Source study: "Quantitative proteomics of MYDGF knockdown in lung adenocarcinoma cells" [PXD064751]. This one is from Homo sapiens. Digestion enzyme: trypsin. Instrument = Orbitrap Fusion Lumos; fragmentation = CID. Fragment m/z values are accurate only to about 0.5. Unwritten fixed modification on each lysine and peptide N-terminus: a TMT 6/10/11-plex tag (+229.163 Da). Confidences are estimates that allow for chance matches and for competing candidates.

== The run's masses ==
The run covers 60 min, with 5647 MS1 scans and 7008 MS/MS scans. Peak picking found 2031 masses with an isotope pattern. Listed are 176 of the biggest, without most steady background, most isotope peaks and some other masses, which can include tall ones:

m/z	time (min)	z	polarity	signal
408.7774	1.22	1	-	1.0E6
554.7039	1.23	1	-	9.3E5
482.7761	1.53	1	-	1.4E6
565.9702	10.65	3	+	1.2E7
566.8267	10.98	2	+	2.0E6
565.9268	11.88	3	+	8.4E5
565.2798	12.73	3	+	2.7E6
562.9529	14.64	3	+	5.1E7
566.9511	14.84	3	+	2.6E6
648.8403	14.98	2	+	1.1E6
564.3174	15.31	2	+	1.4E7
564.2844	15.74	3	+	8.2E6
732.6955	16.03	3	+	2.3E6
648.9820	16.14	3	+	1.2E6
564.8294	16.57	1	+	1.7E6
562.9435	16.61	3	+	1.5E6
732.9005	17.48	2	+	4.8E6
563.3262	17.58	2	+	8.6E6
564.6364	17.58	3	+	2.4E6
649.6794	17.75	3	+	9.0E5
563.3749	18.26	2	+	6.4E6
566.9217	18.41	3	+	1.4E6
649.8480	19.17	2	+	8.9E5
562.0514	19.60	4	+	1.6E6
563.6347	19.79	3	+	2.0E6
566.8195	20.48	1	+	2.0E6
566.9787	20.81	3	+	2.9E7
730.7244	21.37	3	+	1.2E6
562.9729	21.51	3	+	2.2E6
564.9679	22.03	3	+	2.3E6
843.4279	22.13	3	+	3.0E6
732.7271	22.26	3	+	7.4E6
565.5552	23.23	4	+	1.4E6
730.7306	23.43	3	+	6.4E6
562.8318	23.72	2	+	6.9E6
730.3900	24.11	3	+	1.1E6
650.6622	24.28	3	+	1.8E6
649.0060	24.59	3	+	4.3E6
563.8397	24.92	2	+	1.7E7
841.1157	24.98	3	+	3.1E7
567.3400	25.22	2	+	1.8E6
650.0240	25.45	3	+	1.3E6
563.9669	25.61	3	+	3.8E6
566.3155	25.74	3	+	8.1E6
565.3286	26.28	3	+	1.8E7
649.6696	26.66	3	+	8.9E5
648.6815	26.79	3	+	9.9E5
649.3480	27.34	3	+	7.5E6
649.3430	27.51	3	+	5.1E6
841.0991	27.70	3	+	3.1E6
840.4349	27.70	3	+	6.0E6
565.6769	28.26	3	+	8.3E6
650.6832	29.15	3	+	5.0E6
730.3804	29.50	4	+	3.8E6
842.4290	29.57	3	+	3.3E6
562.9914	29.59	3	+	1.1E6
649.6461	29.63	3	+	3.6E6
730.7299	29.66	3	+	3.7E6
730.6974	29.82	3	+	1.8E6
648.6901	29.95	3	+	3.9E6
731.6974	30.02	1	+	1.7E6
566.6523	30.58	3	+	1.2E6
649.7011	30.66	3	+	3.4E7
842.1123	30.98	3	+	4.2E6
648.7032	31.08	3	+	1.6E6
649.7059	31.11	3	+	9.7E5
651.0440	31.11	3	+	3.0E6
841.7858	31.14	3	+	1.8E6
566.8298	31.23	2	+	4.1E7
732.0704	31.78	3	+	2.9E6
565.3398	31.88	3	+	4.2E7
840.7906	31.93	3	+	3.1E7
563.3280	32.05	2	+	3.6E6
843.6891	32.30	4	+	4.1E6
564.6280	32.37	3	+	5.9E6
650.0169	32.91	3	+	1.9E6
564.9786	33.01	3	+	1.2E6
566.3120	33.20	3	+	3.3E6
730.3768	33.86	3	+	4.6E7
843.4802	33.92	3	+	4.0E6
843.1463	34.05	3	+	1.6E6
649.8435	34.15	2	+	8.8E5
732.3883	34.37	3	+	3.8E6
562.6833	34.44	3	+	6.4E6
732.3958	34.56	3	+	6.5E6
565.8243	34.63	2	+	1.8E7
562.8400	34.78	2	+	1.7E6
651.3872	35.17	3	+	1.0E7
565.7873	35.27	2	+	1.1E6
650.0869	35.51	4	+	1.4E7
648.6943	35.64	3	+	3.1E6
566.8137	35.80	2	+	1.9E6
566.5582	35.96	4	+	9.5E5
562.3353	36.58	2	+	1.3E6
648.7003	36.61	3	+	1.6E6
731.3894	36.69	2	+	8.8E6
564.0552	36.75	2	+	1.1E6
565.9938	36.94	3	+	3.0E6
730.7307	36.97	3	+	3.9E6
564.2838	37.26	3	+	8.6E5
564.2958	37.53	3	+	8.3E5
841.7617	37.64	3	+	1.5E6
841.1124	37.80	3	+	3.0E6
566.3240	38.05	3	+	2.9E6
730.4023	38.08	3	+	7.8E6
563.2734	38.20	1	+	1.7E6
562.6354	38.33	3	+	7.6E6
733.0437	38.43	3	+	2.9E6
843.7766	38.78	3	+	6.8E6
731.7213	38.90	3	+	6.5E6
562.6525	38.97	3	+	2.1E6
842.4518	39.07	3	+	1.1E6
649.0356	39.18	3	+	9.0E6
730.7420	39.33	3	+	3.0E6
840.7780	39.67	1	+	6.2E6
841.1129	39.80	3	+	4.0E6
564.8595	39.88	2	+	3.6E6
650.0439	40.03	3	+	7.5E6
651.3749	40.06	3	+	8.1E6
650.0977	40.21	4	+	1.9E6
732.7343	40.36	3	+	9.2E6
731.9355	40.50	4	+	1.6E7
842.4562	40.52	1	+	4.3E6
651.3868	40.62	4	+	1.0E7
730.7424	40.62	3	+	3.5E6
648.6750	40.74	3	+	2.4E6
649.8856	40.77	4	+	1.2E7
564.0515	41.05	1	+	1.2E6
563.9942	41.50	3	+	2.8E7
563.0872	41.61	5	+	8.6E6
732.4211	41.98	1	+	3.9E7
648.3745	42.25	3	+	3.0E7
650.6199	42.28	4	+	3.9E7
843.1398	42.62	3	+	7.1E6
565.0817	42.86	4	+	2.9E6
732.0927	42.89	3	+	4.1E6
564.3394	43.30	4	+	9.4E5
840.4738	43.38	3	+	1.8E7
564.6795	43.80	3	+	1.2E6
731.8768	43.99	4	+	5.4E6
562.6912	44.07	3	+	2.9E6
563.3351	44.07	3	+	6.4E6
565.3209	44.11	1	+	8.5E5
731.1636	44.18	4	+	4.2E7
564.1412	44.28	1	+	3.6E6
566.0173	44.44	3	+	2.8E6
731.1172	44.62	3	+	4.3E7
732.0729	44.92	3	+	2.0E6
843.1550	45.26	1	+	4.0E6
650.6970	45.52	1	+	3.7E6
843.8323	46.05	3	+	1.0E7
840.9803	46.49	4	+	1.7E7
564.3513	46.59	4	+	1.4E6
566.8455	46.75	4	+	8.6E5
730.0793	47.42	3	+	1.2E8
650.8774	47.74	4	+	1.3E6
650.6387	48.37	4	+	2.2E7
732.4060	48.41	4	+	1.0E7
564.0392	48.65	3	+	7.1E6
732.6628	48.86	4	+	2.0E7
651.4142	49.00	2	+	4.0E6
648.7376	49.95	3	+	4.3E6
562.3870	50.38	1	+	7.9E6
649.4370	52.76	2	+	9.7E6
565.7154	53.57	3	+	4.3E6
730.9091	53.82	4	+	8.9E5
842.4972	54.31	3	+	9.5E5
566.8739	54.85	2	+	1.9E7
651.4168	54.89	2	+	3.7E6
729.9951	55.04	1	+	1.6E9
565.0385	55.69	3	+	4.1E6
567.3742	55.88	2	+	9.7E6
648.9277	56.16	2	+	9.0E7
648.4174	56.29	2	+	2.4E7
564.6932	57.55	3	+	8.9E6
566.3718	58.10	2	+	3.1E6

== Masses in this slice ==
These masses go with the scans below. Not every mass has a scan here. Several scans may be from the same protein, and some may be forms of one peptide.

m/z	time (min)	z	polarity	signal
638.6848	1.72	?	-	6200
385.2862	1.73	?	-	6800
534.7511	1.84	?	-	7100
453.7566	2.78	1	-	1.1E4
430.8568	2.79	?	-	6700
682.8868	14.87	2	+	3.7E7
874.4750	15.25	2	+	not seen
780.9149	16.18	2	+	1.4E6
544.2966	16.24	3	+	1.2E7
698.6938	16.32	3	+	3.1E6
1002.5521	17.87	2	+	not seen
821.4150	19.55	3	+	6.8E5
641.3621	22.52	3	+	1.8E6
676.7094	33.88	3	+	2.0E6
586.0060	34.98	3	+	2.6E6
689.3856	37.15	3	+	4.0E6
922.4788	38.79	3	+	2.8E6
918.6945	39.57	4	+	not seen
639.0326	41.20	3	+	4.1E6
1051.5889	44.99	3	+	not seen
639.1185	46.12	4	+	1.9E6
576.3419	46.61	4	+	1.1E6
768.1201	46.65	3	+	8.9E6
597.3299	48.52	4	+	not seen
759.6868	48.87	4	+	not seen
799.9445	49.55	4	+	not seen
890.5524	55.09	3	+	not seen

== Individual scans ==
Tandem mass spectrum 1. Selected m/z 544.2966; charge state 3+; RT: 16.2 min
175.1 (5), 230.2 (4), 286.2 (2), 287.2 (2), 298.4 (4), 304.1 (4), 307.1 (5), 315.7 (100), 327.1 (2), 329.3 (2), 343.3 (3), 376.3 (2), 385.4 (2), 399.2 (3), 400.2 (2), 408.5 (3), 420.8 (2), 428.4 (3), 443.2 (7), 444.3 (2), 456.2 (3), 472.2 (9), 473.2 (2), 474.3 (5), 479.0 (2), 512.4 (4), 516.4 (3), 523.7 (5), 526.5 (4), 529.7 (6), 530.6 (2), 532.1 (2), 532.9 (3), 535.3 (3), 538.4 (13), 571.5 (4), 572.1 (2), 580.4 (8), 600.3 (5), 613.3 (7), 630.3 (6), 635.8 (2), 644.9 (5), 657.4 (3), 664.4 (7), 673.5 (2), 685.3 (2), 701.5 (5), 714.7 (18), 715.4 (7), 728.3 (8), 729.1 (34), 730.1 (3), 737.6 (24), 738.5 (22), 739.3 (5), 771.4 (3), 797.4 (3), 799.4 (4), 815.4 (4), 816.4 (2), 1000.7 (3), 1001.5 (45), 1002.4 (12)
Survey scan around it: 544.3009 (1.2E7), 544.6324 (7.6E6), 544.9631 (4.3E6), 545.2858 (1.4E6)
Putative IDs:
- LEQGGTADGLRER - confident, 99%
From: U4/U6.U5 tri-snRNP-associated protein 1 (SART1, O43290)
Ions assigned: 315.7 [y(5)++], 1001.5 [b(8)], 729.1 [b(12)++], 538.4 [parent-H2O+++], 1002.4 [b(8) isotope], 472.2 [b(2)], 580.4 [y(11)++], 664.4 [b(11)++], 443.2 [y(3)-NH3], 613.3 [y(5)-NH3], 630.3 [y(5)], 644.9 [y(12)++], 175.1 [y(1)], 600.3 [b(3)], 304.1 [y(2)], 815.4 [b(6)], 343.3 [b(1)], 657.4 [b(4)], 516.4 [y(10)++], 797.4 [b(6)-H2O], 473.2 [b(2) isotope], 816.4 [y(7)]

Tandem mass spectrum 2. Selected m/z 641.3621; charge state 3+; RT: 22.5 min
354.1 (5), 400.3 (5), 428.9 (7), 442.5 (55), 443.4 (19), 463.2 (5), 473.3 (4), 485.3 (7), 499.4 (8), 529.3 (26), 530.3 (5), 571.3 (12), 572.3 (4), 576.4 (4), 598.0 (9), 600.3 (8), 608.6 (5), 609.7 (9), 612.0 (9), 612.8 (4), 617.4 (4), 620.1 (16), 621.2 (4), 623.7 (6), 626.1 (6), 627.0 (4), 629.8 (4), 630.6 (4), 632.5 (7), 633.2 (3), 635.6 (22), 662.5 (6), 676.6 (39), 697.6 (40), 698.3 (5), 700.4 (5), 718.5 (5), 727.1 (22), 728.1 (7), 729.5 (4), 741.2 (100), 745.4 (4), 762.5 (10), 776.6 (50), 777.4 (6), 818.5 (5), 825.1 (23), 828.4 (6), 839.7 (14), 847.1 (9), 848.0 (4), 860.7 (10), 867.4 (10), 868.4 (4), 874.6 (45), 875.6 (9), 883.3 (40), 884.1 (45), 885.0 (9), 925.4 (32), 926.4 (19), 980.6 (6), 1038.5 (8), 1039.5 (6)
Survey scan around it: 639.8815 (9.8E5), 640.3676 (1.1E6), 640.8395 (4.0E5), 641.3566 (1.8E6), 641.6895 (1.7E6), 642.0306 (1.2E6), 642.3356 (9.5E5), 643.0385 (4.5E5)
Putative IDs:
- GLEAQRLPGAEEAPVR - confident, 99%
From: Kinesin-like protein KIF7 (KIF7, Q2M1P5)
Ions assigned: 741.2 [b(12)++], 442.5 [y(4)], 776.6 [b(13)++], 874.6 [b(15)++], 697.6 [y(13)++], 676.6 [b(11)++], 925.4 [y(9)], 529.3 [b(3)], 825.1 [b(14)++], 635.6 [parent-H2O+++], 443.4 [y(4) isotope], 926.4 [y(9) isotope], 571.3 [y(5)], 867.4 [b(6)-NH3], 612.0 [b(10)++], 598.0 [y(11)++], 499.4 [b(7)++], 600.3 [b(4)], 1038.5 [y(10)], 980.6 [b(7)-NH3], 1039.5 [y(10) isotope], 828.4 [y(8)], 400.3 [b(2)], 463.2 [y(9)++], 530.3 [b(3) isotope], 818.5 [y(15)++], 354.1 [y(3)-NH3], 700.4 [y(6)], 572.3 [y(5) isotope], 868.4 [b(6)-NH3 isotope], 576.4 [b(9)++]

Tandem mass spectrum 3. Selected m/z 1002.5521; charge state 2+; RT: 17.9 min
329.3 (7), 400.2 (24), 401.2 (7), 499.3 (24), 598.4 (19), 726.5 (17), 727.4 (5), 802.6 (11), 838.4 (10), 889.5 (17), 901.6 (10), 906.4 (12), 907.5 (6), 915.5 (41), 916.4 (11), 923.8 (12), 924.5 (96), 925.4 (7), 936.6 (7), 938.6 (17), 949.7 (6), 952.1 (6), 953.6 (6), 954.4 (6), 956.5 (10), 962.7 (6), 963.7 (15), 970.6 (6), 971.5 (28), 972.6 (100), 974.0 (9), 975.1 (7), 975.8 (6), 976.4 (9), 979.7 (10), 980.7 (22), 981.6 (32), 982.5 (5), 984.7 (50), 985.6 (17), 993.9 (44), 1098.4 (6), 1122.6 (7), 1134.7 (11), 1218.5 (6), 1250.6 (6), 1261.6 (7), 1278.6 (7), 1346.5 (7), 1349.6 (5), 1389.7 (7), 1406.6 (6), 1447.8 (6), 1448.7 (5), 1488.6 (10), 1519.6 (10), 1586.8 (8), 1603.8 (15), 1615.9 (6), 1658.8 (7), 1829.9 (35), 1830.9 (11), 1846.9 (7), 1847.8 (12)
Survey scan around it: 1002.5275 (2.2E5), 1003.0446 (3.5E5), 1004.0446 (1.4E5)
Putative IDs:
- VAVVQYSGTGQQRPER - confident, 99%
From: Collagen alpha-1(VI) chain (COL6A1, P12109)
Ions assigned: 993.9 [parent-H2O++], 915.5 [b(15)++], 1829.9 [b(15)], 971.5 [y(8)], 499.3 [b(3)], 400.2 [b(2)], 598.4 [b(4)], 726.5 [b(5)], 889.5 [b(6)], 1603.8 [b(13)], 1830.9 [b(15) isotope], 1134.7 [b(9)], 802.6 [b(13)++], 838.4 [y(15)++], 1488.6 [y(13)-NH3], 976.4 [b(7)], 1586.8 [y(14)-H2O or b(13)-NH3], 1389.7 [y(12)-NH3], 1658.8 [y(15)-NH3], 329.3 [b(1)], 1261.6 [y(11)-NH3], 1278.6 [y(11)], 953.6 [y(8)-H2O], 1447.8 [b(12)], 1098.4 [y(10)-NH3], 1406.6 [y(12)], 727.4 [b(5) isotope], 1448.7 [b(12) isotope]

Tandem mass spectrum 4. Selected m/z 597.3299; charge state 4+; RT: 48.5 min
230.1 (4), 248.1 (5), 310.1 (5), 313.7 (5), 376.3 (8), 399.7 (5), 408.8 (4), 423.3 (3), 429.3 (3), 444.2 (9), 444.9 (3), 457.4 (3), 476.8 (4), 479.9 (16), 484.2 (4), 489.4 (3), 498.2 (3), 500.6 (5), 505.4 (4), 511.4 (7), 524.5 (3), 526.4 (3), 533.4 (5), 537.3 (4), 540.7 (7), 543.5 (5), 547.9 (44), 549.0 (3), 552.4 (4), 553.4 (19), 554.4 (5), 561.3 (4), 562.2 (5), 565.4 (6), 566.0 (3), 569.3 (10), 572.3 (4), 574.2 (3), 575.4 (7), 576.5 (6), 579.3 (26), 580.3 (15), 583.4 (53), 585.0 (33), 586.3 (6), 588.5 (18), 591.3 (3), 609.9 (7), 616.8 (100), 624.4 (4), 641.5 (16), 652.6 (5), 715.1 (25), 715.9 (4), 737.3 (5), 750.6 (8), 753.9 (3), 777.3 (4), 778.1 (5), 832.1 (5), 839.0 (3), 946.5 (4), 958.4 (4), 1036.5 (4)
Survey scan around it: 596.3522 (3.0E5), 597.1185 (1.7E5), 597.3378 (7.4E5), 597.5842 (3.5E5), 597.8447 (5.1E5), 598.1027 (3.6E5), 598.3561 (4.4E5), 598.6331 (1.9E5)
Putative IDs:
- EAIESGAAFLFM[Oxidation]TFHLK - confident, 99%
From: Activating signal cointegrator 1 complex subunit 3 (ASCC3, Q8N3C0)
Ions assigned: 585.0 [y(7)++], 715.1 [y(9)++], 553.4 [b(9)++], 641.5 [y(8)++], 479.9 [b(8)++], 444.2 [b(7)++], 750.6 [y(10)++], 376.3 [y(1)], 958.4 [b(8)], 489.4 [y(2)]

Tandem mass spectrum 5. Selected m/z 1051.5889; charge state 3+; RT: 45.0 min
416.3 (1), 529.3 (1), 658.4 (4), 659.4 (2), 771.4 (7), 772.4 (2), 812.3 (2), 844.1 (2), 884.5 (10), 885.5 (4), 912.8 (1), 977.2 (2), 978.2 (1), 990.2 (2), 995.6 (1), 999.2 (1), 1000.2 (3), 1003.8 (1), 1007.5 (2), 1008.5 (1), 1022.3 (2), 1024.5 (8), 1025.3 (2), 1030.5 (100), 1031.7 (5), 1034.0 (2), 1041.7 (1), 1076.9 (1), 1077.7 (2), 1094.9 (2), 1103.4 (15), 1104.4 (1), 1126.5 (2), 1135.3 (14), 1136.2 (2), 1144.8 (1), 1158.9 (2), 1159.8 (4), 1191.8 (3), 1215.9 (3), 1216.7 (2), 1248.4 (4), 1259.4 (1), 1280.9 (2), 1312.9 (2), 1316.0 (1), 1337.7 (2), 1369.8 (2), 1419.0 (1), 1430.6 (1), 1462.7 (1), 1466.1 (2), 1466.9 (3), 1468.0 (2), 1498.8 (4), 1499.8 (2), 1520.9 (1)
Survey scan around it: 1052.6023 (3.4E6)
Putative IDs:
- SVLELIPELNEKEEAYNSLM[Oxidation]K - confident, 99%
From: Leucine-rich PPR motif-containing protein, mitochondrial (LRPPRC, P42704)
Ions assigned: 1135.3 [y(15)++], 884.5 [b(6)], 771.4 [b(5)], 885.5 [b(6) isotope], 658.4 [b(4)], 1248.4 [y(17)++], 1466.9 [b(11)], 1191.8 [y(16)++], 1022.3 [y(13)++], 1468.0 [b(11) isotope], 772.4 [b(5) isotope], 659.4 [b(4) isotope], 1337.7 [b(10)]

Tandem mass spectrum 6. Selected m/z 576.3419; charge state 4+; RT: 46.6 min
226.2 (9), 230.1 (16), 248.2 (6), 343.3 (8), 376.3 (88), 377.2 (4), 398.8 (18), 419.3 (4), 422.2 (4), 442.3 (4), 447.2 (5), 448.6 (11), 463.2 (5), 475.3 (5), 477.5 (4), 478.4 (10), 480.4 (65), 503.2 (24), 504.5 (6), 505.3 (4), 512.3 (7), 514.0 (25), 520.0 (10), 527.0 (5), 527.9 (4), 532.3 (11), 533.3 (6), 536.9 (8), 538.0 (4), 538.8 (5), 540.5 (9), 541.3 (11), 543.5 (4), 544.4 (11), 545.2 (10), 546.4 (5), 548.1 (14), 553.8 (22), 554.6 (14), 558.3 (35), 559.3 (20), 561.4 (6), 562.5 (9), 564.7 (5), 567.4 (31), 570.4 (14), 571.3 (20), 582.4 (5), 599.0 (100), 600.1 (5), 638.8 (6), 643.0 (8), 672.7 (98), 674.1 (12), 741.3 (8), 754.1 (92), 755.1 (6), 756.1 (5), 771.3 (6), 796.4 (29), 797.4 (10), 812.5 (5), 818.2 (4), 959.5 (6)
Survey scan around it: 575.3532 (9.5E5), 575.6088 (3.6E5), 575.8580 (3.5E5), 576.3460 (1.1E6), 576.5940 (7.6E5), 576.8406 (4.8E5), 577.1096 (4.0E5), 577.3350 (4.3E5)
Putative IDs:
- VIEPQYFGLAYLFRK - confident, 99%
From: Leucine-rich PPR motif-containing protein, mitochondrial (LRPPRC, P42704)
Ions assigned: 599.0 [y(8)++], 672.7 [y(9)++], 754.1 [y(10)++], 376.3 [y(1)], 480.4 [b(6)++], 796.4 [b(5)], 514.0 [y(6)++], 503.2 [y(10)+++], 553.8 [b(7)++], 571.3 [b(3)], 570.4 [y(7)++], 532.3 [y(2)], 448.6 [y(9)+++], 797.4 [b(5) isotope], 478.4 [y(5)++], 959.5 [b(6)], 638.8 [b(9)++], 582.4 [b(8)++], 812.5 [b(12)++], 442.3 [b(2)], 377.2 [y(1) isotope]

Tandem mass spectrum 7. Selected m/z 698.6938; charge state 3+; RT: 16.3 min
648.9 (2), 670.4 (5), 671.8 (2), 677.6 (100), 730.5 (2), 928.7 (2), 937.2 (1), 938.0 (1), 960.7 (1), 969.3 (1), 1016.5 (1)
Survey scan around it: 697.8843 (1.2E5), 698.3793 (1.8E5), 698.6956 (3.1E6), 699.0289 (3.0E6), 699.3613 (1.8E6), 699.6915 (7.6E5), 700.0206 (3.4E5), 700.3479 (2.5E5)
Putative IDs:
- M[Oxidation]EEANIQPNRVTYQR - tentative, 60%
From: Leucine-rich PPR motif-containing protein, mitochondrial (LRPPRC, P42704), if the peptide is right
Ions assigned: none made

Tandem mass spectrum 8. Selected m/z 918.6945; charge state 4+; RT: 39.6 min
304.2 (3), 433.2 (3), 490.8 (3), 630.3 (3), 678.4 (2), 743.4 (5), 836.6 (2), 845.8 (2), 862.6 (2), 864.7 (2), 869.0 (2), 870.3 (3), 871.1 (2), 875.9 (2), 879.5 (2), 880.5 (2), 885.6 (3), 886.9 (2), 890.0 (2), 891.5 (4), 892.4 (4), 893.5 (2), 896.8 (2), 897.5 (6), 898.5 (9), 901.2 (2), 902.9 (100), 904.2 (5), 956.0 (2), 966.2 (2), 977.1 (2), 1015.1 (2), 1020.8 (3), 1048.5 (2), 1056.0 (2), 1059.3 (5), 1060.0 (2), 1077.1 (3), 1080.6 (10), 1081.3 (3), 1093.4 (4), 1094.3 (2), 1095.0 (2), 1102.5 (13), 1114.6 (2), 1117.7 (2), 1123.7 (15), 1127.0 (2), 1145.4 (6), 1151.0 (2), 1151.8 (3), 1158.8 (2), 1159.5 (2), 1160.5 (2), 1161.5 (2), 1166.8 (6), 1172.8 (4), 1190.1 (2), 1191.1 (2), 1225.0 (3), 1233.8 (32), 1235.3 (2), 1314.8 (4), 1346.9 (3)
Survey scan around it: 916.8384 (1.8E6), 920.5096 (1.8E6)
Putative IDs:
- TLGEIPTYGLAGNREEQEELM[Oxidation]DFERDEER - confident, 99%
From: U4/U6.U5 tri-snRNP-associated protein 1 (SART1, O43290)
Ions assigned: 1123.7 [b(27)+++], 1080.6 [b(26)+++], 743.4 [b(5)], 630.3 [b(4)], 490.8 [y(7)++], 1346.9 [b(22)++], 433.2 [y(3)], 304.2 [y(2)], 1161.5 [b(9)], 966.2 [b(16)++], 678.4 [y(10)++]

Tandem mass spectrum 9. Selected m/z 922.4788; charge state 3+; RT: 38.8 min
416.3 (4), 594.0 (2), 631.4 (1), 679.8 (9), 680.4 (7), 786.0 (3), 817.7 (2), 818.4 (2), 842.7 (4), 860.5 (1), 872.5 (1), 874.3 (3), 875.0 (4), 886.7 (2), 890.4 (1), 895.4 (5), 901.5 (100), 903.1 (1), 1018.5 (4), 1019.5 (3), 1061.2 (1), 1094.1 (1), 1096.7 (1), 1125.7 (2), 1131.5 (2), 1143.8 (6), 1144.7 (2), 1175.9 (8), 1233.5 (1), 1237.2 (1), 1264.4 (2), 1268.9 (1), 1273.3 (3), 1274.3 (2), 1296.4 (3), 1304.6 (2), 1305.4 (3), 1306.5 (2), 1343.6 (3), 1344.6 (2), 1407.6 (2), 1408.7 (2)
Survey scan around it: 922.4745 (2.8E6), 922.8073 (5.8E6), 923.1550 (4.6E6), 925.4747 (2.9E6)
Putative IDs:
- ADGTGPTKGDM[Oxidation]EIPFEEVLER - confident, 99%
From: Wolframin (WFS1, O76024)
Ions assigned: 679.8 [b(10)++], 1175.9 [y(19)++], 1018.5 [y(8)], 416.3 [b(2)], 1296.4 [b(20)++], 874.3 [b(13)++], 1407.6 [y(11)], 1408.7 [y(11) isotope]

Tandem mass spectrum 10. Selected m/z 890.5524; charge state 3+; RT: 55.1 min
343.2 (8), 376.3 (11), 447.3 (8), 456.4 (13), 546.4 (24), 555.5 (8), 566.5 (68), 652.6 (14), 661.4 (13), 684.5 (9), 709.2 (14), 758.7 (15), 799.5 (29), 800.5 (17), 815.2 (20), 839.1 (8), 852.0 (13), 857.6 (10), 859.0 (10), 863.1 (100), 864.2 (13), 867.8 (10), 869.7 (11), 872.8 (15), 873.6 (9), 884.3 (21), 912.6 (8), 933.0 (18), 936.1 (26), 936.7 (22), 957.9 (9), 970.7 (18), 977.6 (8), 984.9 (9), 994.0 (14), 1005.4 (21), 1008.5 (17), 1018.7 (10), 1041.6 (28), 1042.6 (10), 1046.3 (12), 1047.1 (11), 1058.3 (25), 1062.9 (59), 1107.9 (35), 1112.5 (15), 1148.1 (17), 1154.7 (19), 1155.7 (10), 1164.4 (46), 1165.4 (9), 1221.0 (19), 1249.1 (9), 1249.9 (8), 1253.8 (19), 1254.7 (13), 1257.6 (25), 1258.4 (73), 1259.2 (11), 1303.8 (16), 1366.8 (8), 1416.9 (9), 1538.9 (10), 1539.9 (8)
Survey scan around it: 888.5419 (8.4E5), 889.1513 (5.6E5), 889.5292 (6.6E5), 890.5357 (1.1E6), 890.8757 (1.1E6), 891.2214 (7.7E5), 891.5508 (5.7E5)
Putative IDs:
- IIVEDLELVLGDLKDVAK - confident, 99%
From: Protein Largen (PRR16, Q569H4)
Ions assigned: 566.5 [y(6)++], 1062.9 [b(15)++], 1164.4 [y(17)++], 1107.9 [y(16)++], 799.5 [b(5)], 1041.6 [b(7)], 936.1 [y(13)++], 1058.3 [y(15)++], 546.4 [y(3)], 1005.4 [b(14)++], 815.2 [y(11)++], 1154.7 [b(8)], 1253.8 [b(9)], 800.5 [b(5) isotope], 1303.8 [y(8)], 758.7 [y(10)++], 652.6 [y(8)++], 709.2 [y(9)++], 1254.7 [b(9) isotope], 661.4 [y(4)], 456.4 [b(2)], 376.3 [y(1)], 1155.7 [b(8) isotope], 1042.6 [b(7) isotope], 1538.9 [b(12)], 1018.7 [y(5)], 684.5 [b(4)], 1416.9 [y(9)], 1539.9 [b(12) isotope], 555.5 [b(3)], 343.2 [b(1)], 912.6 [b(6)], 1366.8 [b(10)], 447.3 [y(2)]

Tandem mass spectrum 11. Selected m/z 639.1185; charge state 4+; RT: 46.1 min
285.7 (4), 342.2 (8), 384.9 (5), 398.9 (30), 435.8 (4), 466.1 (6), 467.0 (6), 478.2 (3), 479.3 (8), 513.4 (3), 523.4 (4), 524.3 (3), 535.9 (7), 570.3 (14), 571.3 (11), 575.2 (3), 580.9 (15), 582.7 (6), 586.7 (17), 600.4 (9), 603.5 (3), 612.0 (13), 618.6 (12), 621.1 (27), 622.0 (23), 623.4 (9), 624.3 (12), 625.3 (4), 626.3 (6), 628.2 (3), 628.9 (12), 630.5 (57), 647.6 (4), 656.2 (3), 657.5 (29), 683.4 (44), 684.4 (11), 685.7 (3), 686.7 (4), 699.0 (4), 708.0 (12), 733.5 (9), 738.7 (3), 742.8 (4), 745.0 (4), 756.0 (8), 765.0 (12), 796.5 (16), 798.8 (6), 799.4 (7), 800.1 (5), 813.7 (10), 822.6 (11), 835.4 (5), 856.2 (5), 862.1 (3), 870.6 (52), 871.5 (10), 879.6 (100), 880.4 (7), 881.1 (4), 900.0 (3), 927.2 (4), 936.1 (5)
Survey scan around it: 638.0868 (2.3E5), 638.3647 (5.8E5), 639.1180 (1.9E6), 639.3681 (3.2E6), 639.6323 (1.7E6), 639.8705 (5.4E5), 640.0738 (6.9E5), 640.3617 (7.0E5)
Putative IDs:
- PNEILQTLLDLFFPGYSK - tentative, 45%
From: E3 ubiquitin-protein ligase UHRF2 (UHRF2, Q96PU4), if the peptide is right
Ions assigned: 879.6 [y(13)++], 870.6 [y(13)-H2O++], 683.4 [y(4) or b(4)], 398.9 [b(5)++], 796.5 [b(5)], 570.3 [b(3)], 765.0 [y(11)++], 756.0 [y(11)-H2O++]

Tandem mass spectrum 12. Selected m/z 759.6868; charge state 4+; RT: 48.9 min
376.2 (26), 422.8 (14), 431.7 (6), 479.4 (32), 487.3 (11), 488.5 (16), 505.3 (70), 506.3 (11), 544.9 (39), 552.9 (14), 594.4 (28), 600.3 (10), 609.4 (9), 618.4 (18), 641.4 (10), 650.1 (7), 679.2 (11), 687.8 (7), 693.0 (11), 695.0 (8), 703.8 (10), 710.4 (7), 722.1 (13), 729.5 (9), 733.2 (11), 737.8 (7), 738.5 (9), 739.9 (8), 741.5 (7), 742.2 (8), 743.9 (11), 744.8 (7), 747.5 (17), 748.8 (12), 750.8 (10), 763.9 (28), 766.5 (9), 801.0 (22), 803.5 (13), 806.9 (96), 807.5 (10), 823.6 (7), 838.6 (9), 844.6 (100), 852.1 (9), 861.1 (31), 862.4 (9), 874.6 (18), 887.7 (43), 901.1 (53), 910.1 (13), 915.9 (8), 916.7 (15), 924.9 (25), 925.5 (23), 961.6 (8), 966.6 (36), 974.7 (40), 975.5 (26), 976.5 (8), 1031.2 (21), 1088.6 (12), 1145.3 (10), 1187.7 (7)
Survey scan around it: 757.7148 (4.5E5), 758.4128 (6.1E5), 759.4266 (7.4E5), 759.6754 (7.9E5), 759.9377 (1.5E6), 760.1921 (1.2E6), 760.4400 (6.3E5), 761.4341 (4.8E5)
Putative IDs:
- DLGM[Oxidation]VTILVQDTDTALKELEK - confident, 99%
From: Bifunctional epoxide hydrolase 2 (EPHX2, P34913)
Ions assigned: 505.3 [y(2)], 901.1 [b(15)-H2O++], 974.7 [y(13)++], 544.9 [b(8)++], 966.6 [b(16)++], 861.1 [y(11)++], 376.2 [y(1)], 924.9 [y(12)++], 1031.2 [y(14)++], 874.6 [b(14)++], 618.4 [y(3)], 747.5 [y(4)], 552.9 [y(5)++], 803.5 [y(10)++], 910.1 [b(15)++], 1088.6 [b(8)], 487.3 [a(3) or y(2)-H2O], 506.3 [y(2) isotope], 600.3 [y(3)-H2O], 1145.3 [b(17)++], 766.5 [b(12)++], 852.1 [y(11)-H2O++], 609.4 [y(6)++], 862.4 [b(6)], 687.8 [y(14)+++], 431.7 [b(6)++]

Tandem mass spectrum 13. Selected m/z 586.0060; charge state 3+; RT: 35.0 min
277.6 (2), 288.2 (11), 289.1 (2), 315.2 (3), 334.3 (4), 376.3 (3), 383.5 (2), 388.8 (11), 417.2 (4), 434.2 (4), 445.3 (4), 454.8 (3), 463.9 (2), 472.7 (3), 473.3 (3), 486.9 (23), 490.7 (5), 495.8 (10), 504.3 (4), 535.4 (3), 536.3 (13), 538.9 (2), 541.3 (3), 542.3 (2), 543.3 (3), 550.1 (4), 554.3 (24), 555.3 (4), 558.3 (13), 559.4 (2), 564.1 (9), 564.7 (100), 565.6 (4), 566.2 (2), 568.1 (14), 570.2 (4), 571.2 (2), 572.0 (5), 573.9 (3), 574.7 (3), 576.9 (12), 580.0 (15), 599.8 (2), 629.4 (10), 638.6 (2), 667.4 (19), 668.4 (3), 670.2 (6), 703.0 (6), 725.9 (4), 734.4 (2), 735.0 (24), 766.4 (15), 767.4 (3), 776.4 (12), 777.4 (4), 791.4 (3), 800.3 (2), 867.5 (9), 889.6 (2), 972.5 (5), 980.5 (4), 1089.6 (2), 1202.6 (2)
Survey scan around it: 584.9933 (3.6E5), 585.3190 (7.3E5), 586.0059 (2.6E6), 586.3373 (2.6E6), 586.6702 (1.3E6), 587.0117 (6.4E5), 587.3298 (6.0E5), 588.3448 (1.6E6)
Putative IDs:
- TNIAM[Oxidation]LTVLHEIR - confident, 99%
From: Activating signal cointegrator 1 complex subunit 3 (ASCC3, Q8N3C0)
Ions assigned: 564.7 [y(9)++], 554.3 [y(4)], 735.0 [b(11)++], 486.9 [b(7)-H2O++], 667.4 [y(5)], 580.0 [parent-H2O+++], 766.4 [y(6)], 558.3 [b(3)], 536.3 [b(8)-H2O++ or y(4)-H2O], 776.4 [b(5)], 288.2 [y(2)], 388.8 [b(5)++], 495.8 [b(7)++], 629.4 [b(4)], 867.5 [y(7)], 972.5 [b(7)-H2O], 490.7 [y(8)++], 980.5 [y(8)], 777.4 [b(5) isotope], 434.2 [y(7)++], 445.3 [b(2)], 668.4 [y(5) isotope], 767.4 [y(6) isotope], 791.4 [b(12)++], 541.3 [b(3)-NH3], 1202.6 [b(9)], 277.6 [y(4)++], 559.4 [b(3) isotope], 599.8 [y(10)++], 889.6 [b(6)], 1089.6 [b(8)]

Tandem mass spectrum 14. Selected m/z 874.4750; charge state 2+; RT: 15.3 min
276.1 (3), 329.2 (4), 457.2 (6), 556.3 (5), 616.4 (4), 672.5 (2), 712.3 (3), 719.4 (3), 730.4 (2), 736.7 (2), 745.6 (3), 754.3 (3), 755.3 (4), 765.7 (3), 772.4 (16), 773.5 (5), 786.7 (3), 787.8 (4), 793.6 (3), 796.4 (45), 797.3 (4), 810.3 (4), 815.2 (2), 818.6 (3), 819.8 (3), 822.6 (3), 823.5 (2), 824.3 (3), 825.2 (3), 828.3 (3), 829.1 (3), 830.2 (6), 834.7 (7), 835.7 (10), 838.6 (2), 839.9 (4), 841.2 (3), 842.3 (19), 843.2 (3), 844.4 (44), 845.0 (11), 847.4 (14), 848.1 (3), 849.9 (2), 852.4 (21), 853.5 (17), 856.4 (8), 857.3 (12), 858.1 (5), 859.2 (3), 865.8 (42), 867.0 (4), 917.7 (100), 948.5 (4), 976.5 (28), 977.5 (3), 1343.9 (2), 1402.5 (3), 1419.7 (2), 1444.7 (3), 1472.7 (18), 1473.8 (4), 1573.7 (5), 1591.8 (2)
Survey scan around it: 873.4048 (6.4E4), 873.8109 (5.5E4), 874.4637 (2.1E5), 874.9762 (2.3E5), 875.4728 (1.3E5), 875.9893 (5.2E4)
Putative IDs:
- VQVYQEPNRETR - confident, 99%
From: Phosphoribosyl pyrophosphate synthase-associated protein 2 (PRPSAP2, O60256)
Ions assigned: 865.8 [parent-H2O++], 976.5 [b(6)], 1472.7 [b(10)], 772.4 [y(6)], 847.4 [b(5)], 457.2 [b(2)], 556.3 [b(3)], 773.5 [y(6) isotope], 1573.7 [b(11)], 755.3 [y(6)-NH3], 1473.8 [b(10) isotope], 948.5 [a(6)], 329.2 [b(1)], 977.5 [b(6) isotope], 276.1 [y(2)], 1444.7 [a(10)], 754.3 [y(6)-H2O], 1402.5 [y(11)-NH3], 719.4 [b(4)], 1419.7 [y(11)]

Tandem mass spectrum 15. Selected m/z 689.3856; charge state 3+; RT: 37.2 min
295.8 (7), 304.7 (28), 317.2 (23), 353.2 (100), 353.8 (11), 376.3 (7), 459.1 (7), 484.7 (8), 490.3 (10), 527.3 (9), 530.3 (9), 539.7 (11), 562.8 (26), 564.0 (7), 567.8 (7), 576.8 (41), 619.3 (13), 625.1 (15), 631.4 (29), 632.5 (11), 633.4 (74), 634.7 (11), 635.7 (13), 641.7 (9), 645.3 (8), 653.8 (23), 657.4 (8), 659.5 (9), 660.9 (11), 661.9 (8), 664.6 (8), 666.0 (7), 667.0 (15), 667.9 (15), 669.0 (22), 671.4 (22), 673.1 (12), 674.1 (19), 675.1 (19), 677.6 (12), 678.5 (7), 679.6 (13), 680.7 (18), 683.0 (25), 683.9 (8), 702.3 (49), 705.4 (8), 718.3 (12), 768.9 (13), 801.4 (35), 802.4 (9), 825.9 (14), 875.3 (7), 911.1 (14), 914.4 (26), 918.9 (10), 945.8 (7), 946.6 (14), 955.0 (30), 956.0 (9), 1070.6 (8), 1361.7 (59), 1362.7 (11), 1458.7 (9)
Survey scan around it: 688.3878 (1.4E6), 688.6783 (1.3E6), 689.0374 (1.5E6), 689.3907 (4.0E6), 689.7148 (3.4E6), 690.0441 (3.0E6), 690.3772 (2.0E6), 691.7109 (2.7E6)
Putative IDs:
- GFRN[Deamidated]GSFGVLVATNVAAR - confident, 98%
From: Nucleolar RNA helicase 2 (DDX21, Q9NR30)
Ions assigned: 353.2 [b(4)++], 633.4 [b(10)++], 1361.7 [y(14)], 702.3 [y(7)], 576.8 [b(9)++], 801.4 [y(8)], 631.4 [y(6)], 914.4 [y(9)], 683.0 [b(11)++], 317.2 [y(3)], 674.1 [b(11)-H2O++], 911.1 [b(16)++], 825.9 [b(14)++], 946.6 [b(17)++], 768.9 [b(13)++], 718.3 [b(12)++], 1362.7 [y(14) isotope], 632.5 [y(6) isotope], 802.4 [y(8) isotope], 527.3 [b(8)++ or y(11)-NH3++], 530.3 [y(5)], 705.4 [b(4)], 1070.6 [y(11)], 295.8 [b(3)++], 567.8 [b(9)-H2O++], 875.3 [b(15)++]

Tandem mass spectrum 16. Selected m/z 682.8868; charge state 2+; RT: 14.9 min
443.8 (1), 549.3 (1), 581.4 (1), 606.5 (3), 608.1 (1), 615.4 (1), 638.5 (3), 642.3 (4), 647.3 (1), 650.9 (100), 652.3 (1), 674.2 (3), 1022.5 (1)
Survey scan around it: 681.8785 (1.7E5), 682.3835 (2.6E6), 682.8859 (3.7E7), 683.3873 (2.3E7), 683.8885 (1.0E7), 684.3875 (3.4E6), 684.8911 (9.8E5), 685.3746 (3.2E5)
Putative IDs:
- IGKEM[Oxidation]QNA - fairly confident, 90%
From: F-actin-capping protein subunit alpha-1 (CAPZA1, P52907) (or a close relative)
Ions assigned: 638.5 [b(7)++]

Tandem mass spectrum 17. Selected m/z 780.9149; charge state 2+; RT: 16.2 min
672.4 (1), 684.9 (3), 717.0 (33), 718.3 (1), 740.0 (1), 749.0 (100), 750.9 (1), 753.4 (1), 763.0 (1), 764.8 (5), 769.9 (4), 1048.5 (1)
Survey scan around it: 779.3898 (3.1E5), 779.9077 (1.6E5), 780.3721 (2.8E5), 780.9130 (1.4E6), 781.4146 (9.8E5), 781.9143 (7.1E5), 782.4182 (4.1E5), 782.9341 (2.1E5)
Putative IDs: no peptide assigned

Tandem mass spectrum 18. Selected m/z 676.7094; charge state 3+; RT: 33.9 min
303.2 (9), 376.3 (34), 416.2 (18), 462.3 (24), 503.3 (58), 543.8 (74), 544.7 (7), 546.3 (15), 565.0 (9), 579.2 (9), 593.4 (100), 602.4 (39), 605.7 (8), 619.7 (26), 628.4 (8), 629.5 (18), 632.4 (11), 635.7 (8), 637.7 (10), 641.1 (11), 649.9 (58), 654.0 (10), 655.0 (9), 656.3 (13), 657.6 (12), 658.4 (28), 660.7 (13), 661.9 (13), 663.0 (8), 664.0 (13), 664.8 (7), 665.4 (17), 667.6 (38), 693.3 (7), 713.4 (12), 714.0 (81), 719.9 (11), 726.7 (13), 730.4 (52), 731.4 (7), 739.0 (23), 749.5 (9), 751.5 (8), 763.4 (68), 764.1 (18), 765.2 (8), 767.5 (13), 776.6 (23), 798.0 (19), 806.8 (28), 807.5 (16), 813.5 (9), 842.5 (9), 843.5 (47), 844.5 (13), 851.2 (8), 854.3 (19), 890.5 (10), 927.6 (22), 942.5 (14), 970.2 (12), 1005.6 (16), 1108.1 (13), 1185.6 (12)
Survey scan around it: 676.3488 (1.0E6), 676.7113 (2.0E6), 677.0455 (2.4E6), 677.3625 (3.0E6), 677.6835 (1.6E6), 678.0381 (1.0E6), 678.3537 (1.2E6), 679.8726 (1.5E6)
Putative IDs:
- LHADQEYVLQVSLQR - confident, 99%
From: Activating signal cointegrator 1 complex subunit 3 (ASCC3, Q8N3C0)
Ions assigned: 593.4 [b(8)++], 714.0 [b(10)++], 543.8 [b(7)++], 763.4 [b(11)++], 503.3 [y(4)], 649.9 [b(9)++], 730.4 [y(6)], 843.5 [y(7) or y(14)++], 602.4 [y(5)], 806.8 [b(12)++], 462.3 [b(2)-H2O or b(6)++], 927.6 [b(14)++], 798.0 [b(12)-H2O++], 416.2 [y(3)], 942.5 [y(8)], 713.4 [y(6)-NH3], 1185.6 [b(8)], 303.2 [y(2)], 731.4 [y(6) isotope]

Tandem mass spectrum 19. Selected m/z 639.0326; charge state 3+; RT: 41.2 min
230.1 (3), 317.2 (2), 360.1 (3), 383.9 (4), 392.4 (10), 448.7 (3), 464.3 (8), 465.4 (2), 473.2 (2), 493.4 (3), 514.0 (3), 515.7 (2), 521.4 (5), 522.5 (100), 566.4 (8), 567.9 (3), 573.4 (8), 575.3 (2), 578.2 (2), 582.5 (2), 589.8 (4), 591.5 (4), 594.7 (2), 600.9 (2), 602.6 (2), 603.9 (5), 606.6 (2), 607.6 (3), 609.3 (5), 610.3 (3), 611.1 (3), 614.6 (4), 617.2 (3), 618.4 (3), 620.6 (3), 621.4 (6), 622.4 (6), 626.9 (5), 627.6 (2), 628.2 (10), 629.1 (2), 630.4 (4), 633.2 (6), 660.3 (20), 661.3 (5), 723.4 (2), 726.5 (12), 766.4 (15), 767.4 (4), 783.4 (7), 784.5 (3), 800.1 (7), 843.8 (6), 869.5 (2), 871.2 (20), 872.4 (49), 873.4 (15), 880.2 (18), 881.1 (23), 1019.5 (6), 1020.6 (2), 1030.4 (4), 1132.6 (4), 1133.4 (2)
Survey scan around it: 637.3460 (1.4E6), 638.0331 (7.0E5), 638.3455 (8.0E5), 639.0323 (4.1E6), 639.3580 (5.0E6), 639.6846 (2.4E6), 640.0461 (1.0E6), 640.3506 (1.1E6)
Putative IDs:
- SFPVPDFLPNQLRR - confident, 99%
From: Prolyl 3-hydroxylase 3 (P3H3, Q8IVL6)
Ions assigned: 522.5 [y(8)++], 872.4 [b(6)], 660.3 [b(4)], 871.2 [b(13)++], 873.4 [b(6) isotope], 766.4 [y(6)-NH3], 726.5 [y(12)++], 392.4 [y(6)++], 628.2 [y(10)++], 464.3 [b(2)], 783.4 [y(6)], 800.1 [y(13)++], 1019.5 [b(7)], 661.3 [b(4) isotope], 1132.6 [b(8)], 767.4 [y(6)-NH3 isotope], 784.5 [y(6) isotope], 448.7 [y(7)++], 317.2 [b(1)], 1020.6 [b(7) isotope], 465.4 [b(2) isotope], 1133.4 [b(8) isotope]

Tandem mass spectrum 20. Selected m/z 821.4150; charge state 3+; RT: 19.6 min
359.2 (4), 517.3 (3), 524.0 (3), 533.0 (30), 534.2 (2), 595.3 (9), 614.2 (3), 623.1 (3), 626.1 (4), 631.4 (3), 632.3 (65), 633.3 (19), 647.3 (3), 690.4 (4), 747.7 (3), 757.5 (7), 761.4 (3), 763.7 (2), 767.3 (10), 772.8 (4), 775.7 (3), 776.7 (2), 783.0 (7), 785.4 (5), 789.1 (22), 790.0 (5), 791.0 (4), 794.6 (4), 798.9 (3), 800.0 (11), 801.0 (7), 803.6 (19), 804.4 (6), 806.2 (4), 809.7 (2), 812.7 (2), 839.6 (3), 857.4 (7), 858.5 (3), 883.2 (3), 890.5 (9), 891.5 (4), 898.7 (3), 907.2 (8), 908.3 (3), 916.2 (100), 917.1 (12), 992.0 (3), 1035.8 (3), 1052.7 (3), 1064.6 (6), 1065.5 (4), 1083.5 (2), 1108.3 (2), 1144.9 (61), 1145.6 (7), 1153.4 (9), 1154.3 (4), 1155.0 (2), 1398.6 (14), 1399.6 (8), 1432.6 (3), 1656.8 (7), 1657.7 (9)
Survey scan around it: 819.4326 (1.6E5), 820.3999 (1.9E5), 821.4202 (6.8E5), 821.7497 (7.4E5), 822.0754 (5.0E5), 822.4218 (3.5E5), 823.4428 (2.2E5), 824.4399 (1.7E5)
Putative IDs:
- EASDPQPEEADGGLKSW[Dioxidation]R - fairly confident, 85%
From: F-actin-capping protein subunit alpha-1 (CAPZA1, P52907)
Ions assigned: 916.2 [y(14)++], 632.3 [b(4)], 1144.9 [b(17)++], 533.0 [y(7)++], 803.6 [y(12)++], 633.3 [b(4) isotope], 1398.6 [b(11)], 1399.6 [b(11) isotope], 907.2 [y(14)-H2O++], 857.4 [b(6)], 1064.6 [y(7)], 690.4 [y(10)++], 626.1 [y(9)++], 359.2 [b(1)], 858.5 [b(6) isotope], 614.2 [b(4)-H2O], 992.0 [b(15)++], 1052.7 [y(17)++], 517.3 [b(3)], 1083.5 [b(8)]

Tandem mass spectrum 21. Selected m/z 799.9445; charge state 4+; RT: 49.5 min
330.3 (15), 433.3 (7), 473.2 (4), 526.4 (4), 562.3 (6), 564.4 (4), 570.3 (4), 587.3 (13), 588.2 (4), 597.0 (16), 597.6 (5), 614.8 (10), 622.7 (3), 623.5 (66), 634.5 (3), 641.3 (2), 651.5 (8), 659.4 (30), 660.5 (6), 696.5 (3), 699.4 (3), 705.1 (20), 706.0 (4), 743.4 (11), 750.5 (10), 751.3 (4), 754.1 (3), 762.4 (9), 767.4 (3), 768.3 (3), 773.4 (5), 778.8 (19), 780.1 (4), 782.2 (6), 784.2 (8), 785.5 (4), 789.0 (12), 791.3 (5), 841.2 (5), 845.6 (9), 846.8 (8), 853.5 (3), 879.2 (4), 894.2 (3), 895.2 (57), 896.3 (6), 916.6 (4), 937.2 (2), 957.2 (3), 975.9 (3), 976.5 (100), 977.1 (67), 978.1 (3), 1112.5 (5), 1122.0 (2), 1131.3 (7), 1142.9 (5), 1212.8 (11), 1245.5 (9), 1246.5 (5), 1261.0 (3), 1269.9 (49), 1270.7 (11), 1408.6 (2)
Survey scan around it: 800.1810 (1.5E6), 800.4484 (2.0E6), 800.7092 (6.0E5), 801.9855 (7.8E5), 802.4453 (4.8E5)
Putative IDs:
- LGSLVDEFKELVYPPDYNPEGK - confident, 99%
From: X-ray repair cross-complementing protein 6 (XRCC6, P12956)
Ions assigned: 976.5 [b(13)++], 623.5 [y(9)++], 895.2 [b(12)++], 1269.9 [b(18)++], 659.4 [y(4)], 705.1 [y(10)++], 330.3 [y(4)++], 789.0 [b(10)++], 1212.8 [b(17)++], 845.6 [b(11)++], 1245.5 [y(9)], 1131.3 [b(16)++], 433.3 [y(2)], 562.3 [y(3)], 660.5 [y(4) isotope], 1246.5 [y(9) isotope], 773.4 [y(5)], 526.4 [y(7)++], 699.4 [b(5)], 1408.6 [y(10)]

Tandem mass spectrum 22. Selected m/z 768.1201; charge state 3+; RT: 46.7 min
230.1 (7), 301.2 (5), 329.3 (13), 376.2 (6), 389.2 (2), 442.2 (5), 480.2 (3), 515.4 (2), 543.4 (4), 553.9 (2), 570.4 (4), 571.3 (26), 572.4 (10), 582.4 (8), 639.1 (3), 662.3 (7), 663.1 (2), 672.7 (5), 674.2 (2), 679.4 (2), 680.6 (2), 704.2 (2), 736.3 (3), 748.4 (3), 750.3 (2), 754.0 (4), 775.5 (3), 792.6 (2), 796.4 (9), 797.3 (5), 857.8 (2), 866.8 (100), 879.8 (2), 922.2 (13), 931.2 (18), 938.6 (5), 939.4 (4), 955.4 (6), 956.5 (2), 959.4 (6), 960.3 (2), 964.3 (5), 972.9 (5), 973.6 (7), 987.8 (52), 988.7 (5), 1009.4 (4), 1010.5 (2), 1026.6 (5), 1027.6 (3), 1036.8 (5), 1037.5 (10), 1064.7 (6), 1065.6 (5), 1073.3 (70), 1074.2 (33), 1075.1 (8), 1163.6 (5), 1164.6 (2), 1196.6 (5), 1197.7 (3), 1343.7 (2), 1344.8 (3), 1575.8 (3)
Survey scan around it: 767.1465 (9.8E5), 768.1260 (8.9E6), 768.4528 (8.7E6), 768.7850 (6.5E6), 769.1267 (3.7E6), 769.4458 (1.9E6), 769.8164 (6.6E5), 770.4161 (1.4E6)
The same neutral mass as scan 6, in a different charge state and at about the same time. Shared peaks include that scan's b(3), b(5), b(6), b(7)++, b(8)++, y(1), y(7)++ and y(10)++.
Putative IDs:
- VIEPQYFGLAYLFRK - confident, 99%
From: Leucine-rich PPR motif-containing protein, mitochondrial (LRPPRC, P42704)
Ions assigned: 866.8 [y(12)++], 987.8 [y(14)++], 571.3 [b(3)], 931.2 [y(13)++], 329.3 [b(1)], 922.2 [y(13)-H2O++], 572.4 [b(3) isotope], 796.4 [b(5)], 582.4 [b(8)++], 662.3 [y(3)-NH3], 376.2 [y(1)], 959.4 [b(6)], 442.2 [b(2)], 1163.6 [b(8)], 1196.6 [y(8)], 301.2 [a(1)], 938.6 [y(5)-NH3], 797.3 [b(5) isotope], 1026.6 [y(6)], 754.0 [y(10)++], 543.4 [a(3)], 570.4 [y(7)++], 1197.7 [y(8) isotope], 775.5 [y(4)-NH3], 1027.6 [y(6) isotope], 1343.7 [y(9)], 792.6 [y(4)], 679.4 [y(3)], 553.9 [b(7)++], 960.3 [b(6) isotope], 1164.6 [b(8) isotope], 663.1 [y(3)-NH3 isotope]

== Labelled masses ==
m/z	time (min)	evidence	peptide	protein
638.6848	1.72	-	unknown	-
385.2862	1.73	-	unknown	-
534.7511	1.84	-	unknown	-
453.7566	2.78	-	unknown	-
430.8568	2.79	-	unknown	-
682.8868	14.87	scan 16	IGKEM[Oxidation]QNA	CAPZA1 (or a close relative)
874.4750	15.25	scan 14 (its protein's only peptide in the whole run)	VQVYQEPNRETR	PRPSAP2 (rests on one peptide)
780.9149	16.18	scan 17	unknown	-
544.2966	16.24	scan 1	LEQGGTADGLRER	SART1
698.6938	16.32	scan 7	M[Oxidation]EEANIQPNRVTYQR (uncertain)	LRPPRC, if the peptide is right
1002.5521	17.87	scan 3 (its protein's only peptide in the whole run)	VAVVQYSGTGQQRPER	COL6A1 (rests on one peptide)
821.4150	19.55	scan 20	EASDPQPEEADGGLKSW[Dioxidation]R	CAPZA1
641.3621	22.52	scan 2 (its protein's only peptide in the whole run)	GLEAQRLPGAEEAPVR	KIF7 (rests on one peptide)
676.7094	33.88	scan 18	LHADQEYVLQVSLQR	ASCC3
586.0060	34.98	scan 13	TNIAM[Oxidation]LTVLHEIR	ASCC3
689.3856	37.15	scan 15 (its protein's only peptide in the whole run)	GFRN[Deamidated]GSFGVLVATNVAAR	DDX21 (rests on one peptide)
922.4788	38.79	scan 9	ADGTGPTKGDM[Oxidation]EIPFEEVLER	WFS1
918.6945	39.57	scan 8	TLGEIPTYGLAGNREEQEELM[Oxidation]DFERDEER	SART1
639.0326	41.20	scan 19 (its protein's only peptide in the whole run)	SFPVPDFLPNQLRR	P3H3 (rests on one peptide)
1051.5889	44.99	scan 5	SVLELIPELNEKEEAYNSLM[Oxidation]K	LRPPRC
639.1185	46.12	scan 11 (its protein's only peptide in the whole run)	PNEILQTLLDLFFPGYSK (only a guess)	UHRF2, if the peptide is right (rests on one peptide)
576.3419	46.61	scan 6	VIEPQYFGLAYLFRK	LRPPRC
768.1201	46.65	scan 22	VIEPQYFGLAYLFRK	LRPPRC
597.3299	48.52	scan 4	EAIESGAAFLFM[Oxidation]TFHLK	ASCC3
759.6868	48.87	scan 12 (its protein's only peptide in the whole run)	DLGM[Oxidation]VTILVQDTDTALKELEK	EPHX2 (rests on one peptide)
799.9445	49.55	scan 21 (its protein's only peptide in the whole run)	LGSLVDEFKELVYPPDYNPEGK	XRCC6 (rests on one peptide)
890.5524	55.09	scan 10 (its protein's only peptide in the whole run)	IIVEDLELVLGDLKDVAK	PRR16 (rests on one peptide)

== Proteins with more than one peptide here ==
- Scans 1 and 8: 2 peptides of U4/U6.U5 tri-snRNP-associated protein 1 (SART1, O43290). These scans cover residues 351-363 and 562-590 of its 800 residues.
- Scans 4, 13 and 18: 3 peptides of Activating signal cointegrator 1 complex subunit 3 (ASCC3, Q8N3C0). These scans cover residues 88-104, 506-518 and 2074-2088 of its 2202 residues.
- Scans 5, 6 and 22: 2 peptides of Leucine-rich PPR motif-containing protein, mitochondrial (LRPPRC, P42704). These scans cover residues 1210-1224 and 1306-1326 of its 1394 residues. Scan 7 may belong here too.
- Scans 16 and 20: 2 peptides of F-actin-capping protein subunit alpha-1 (CAPZA1, P52907). These scans cover residues 104-121 and 279-286 of its 286 residues. 1 of the peptides could also come from a close relative.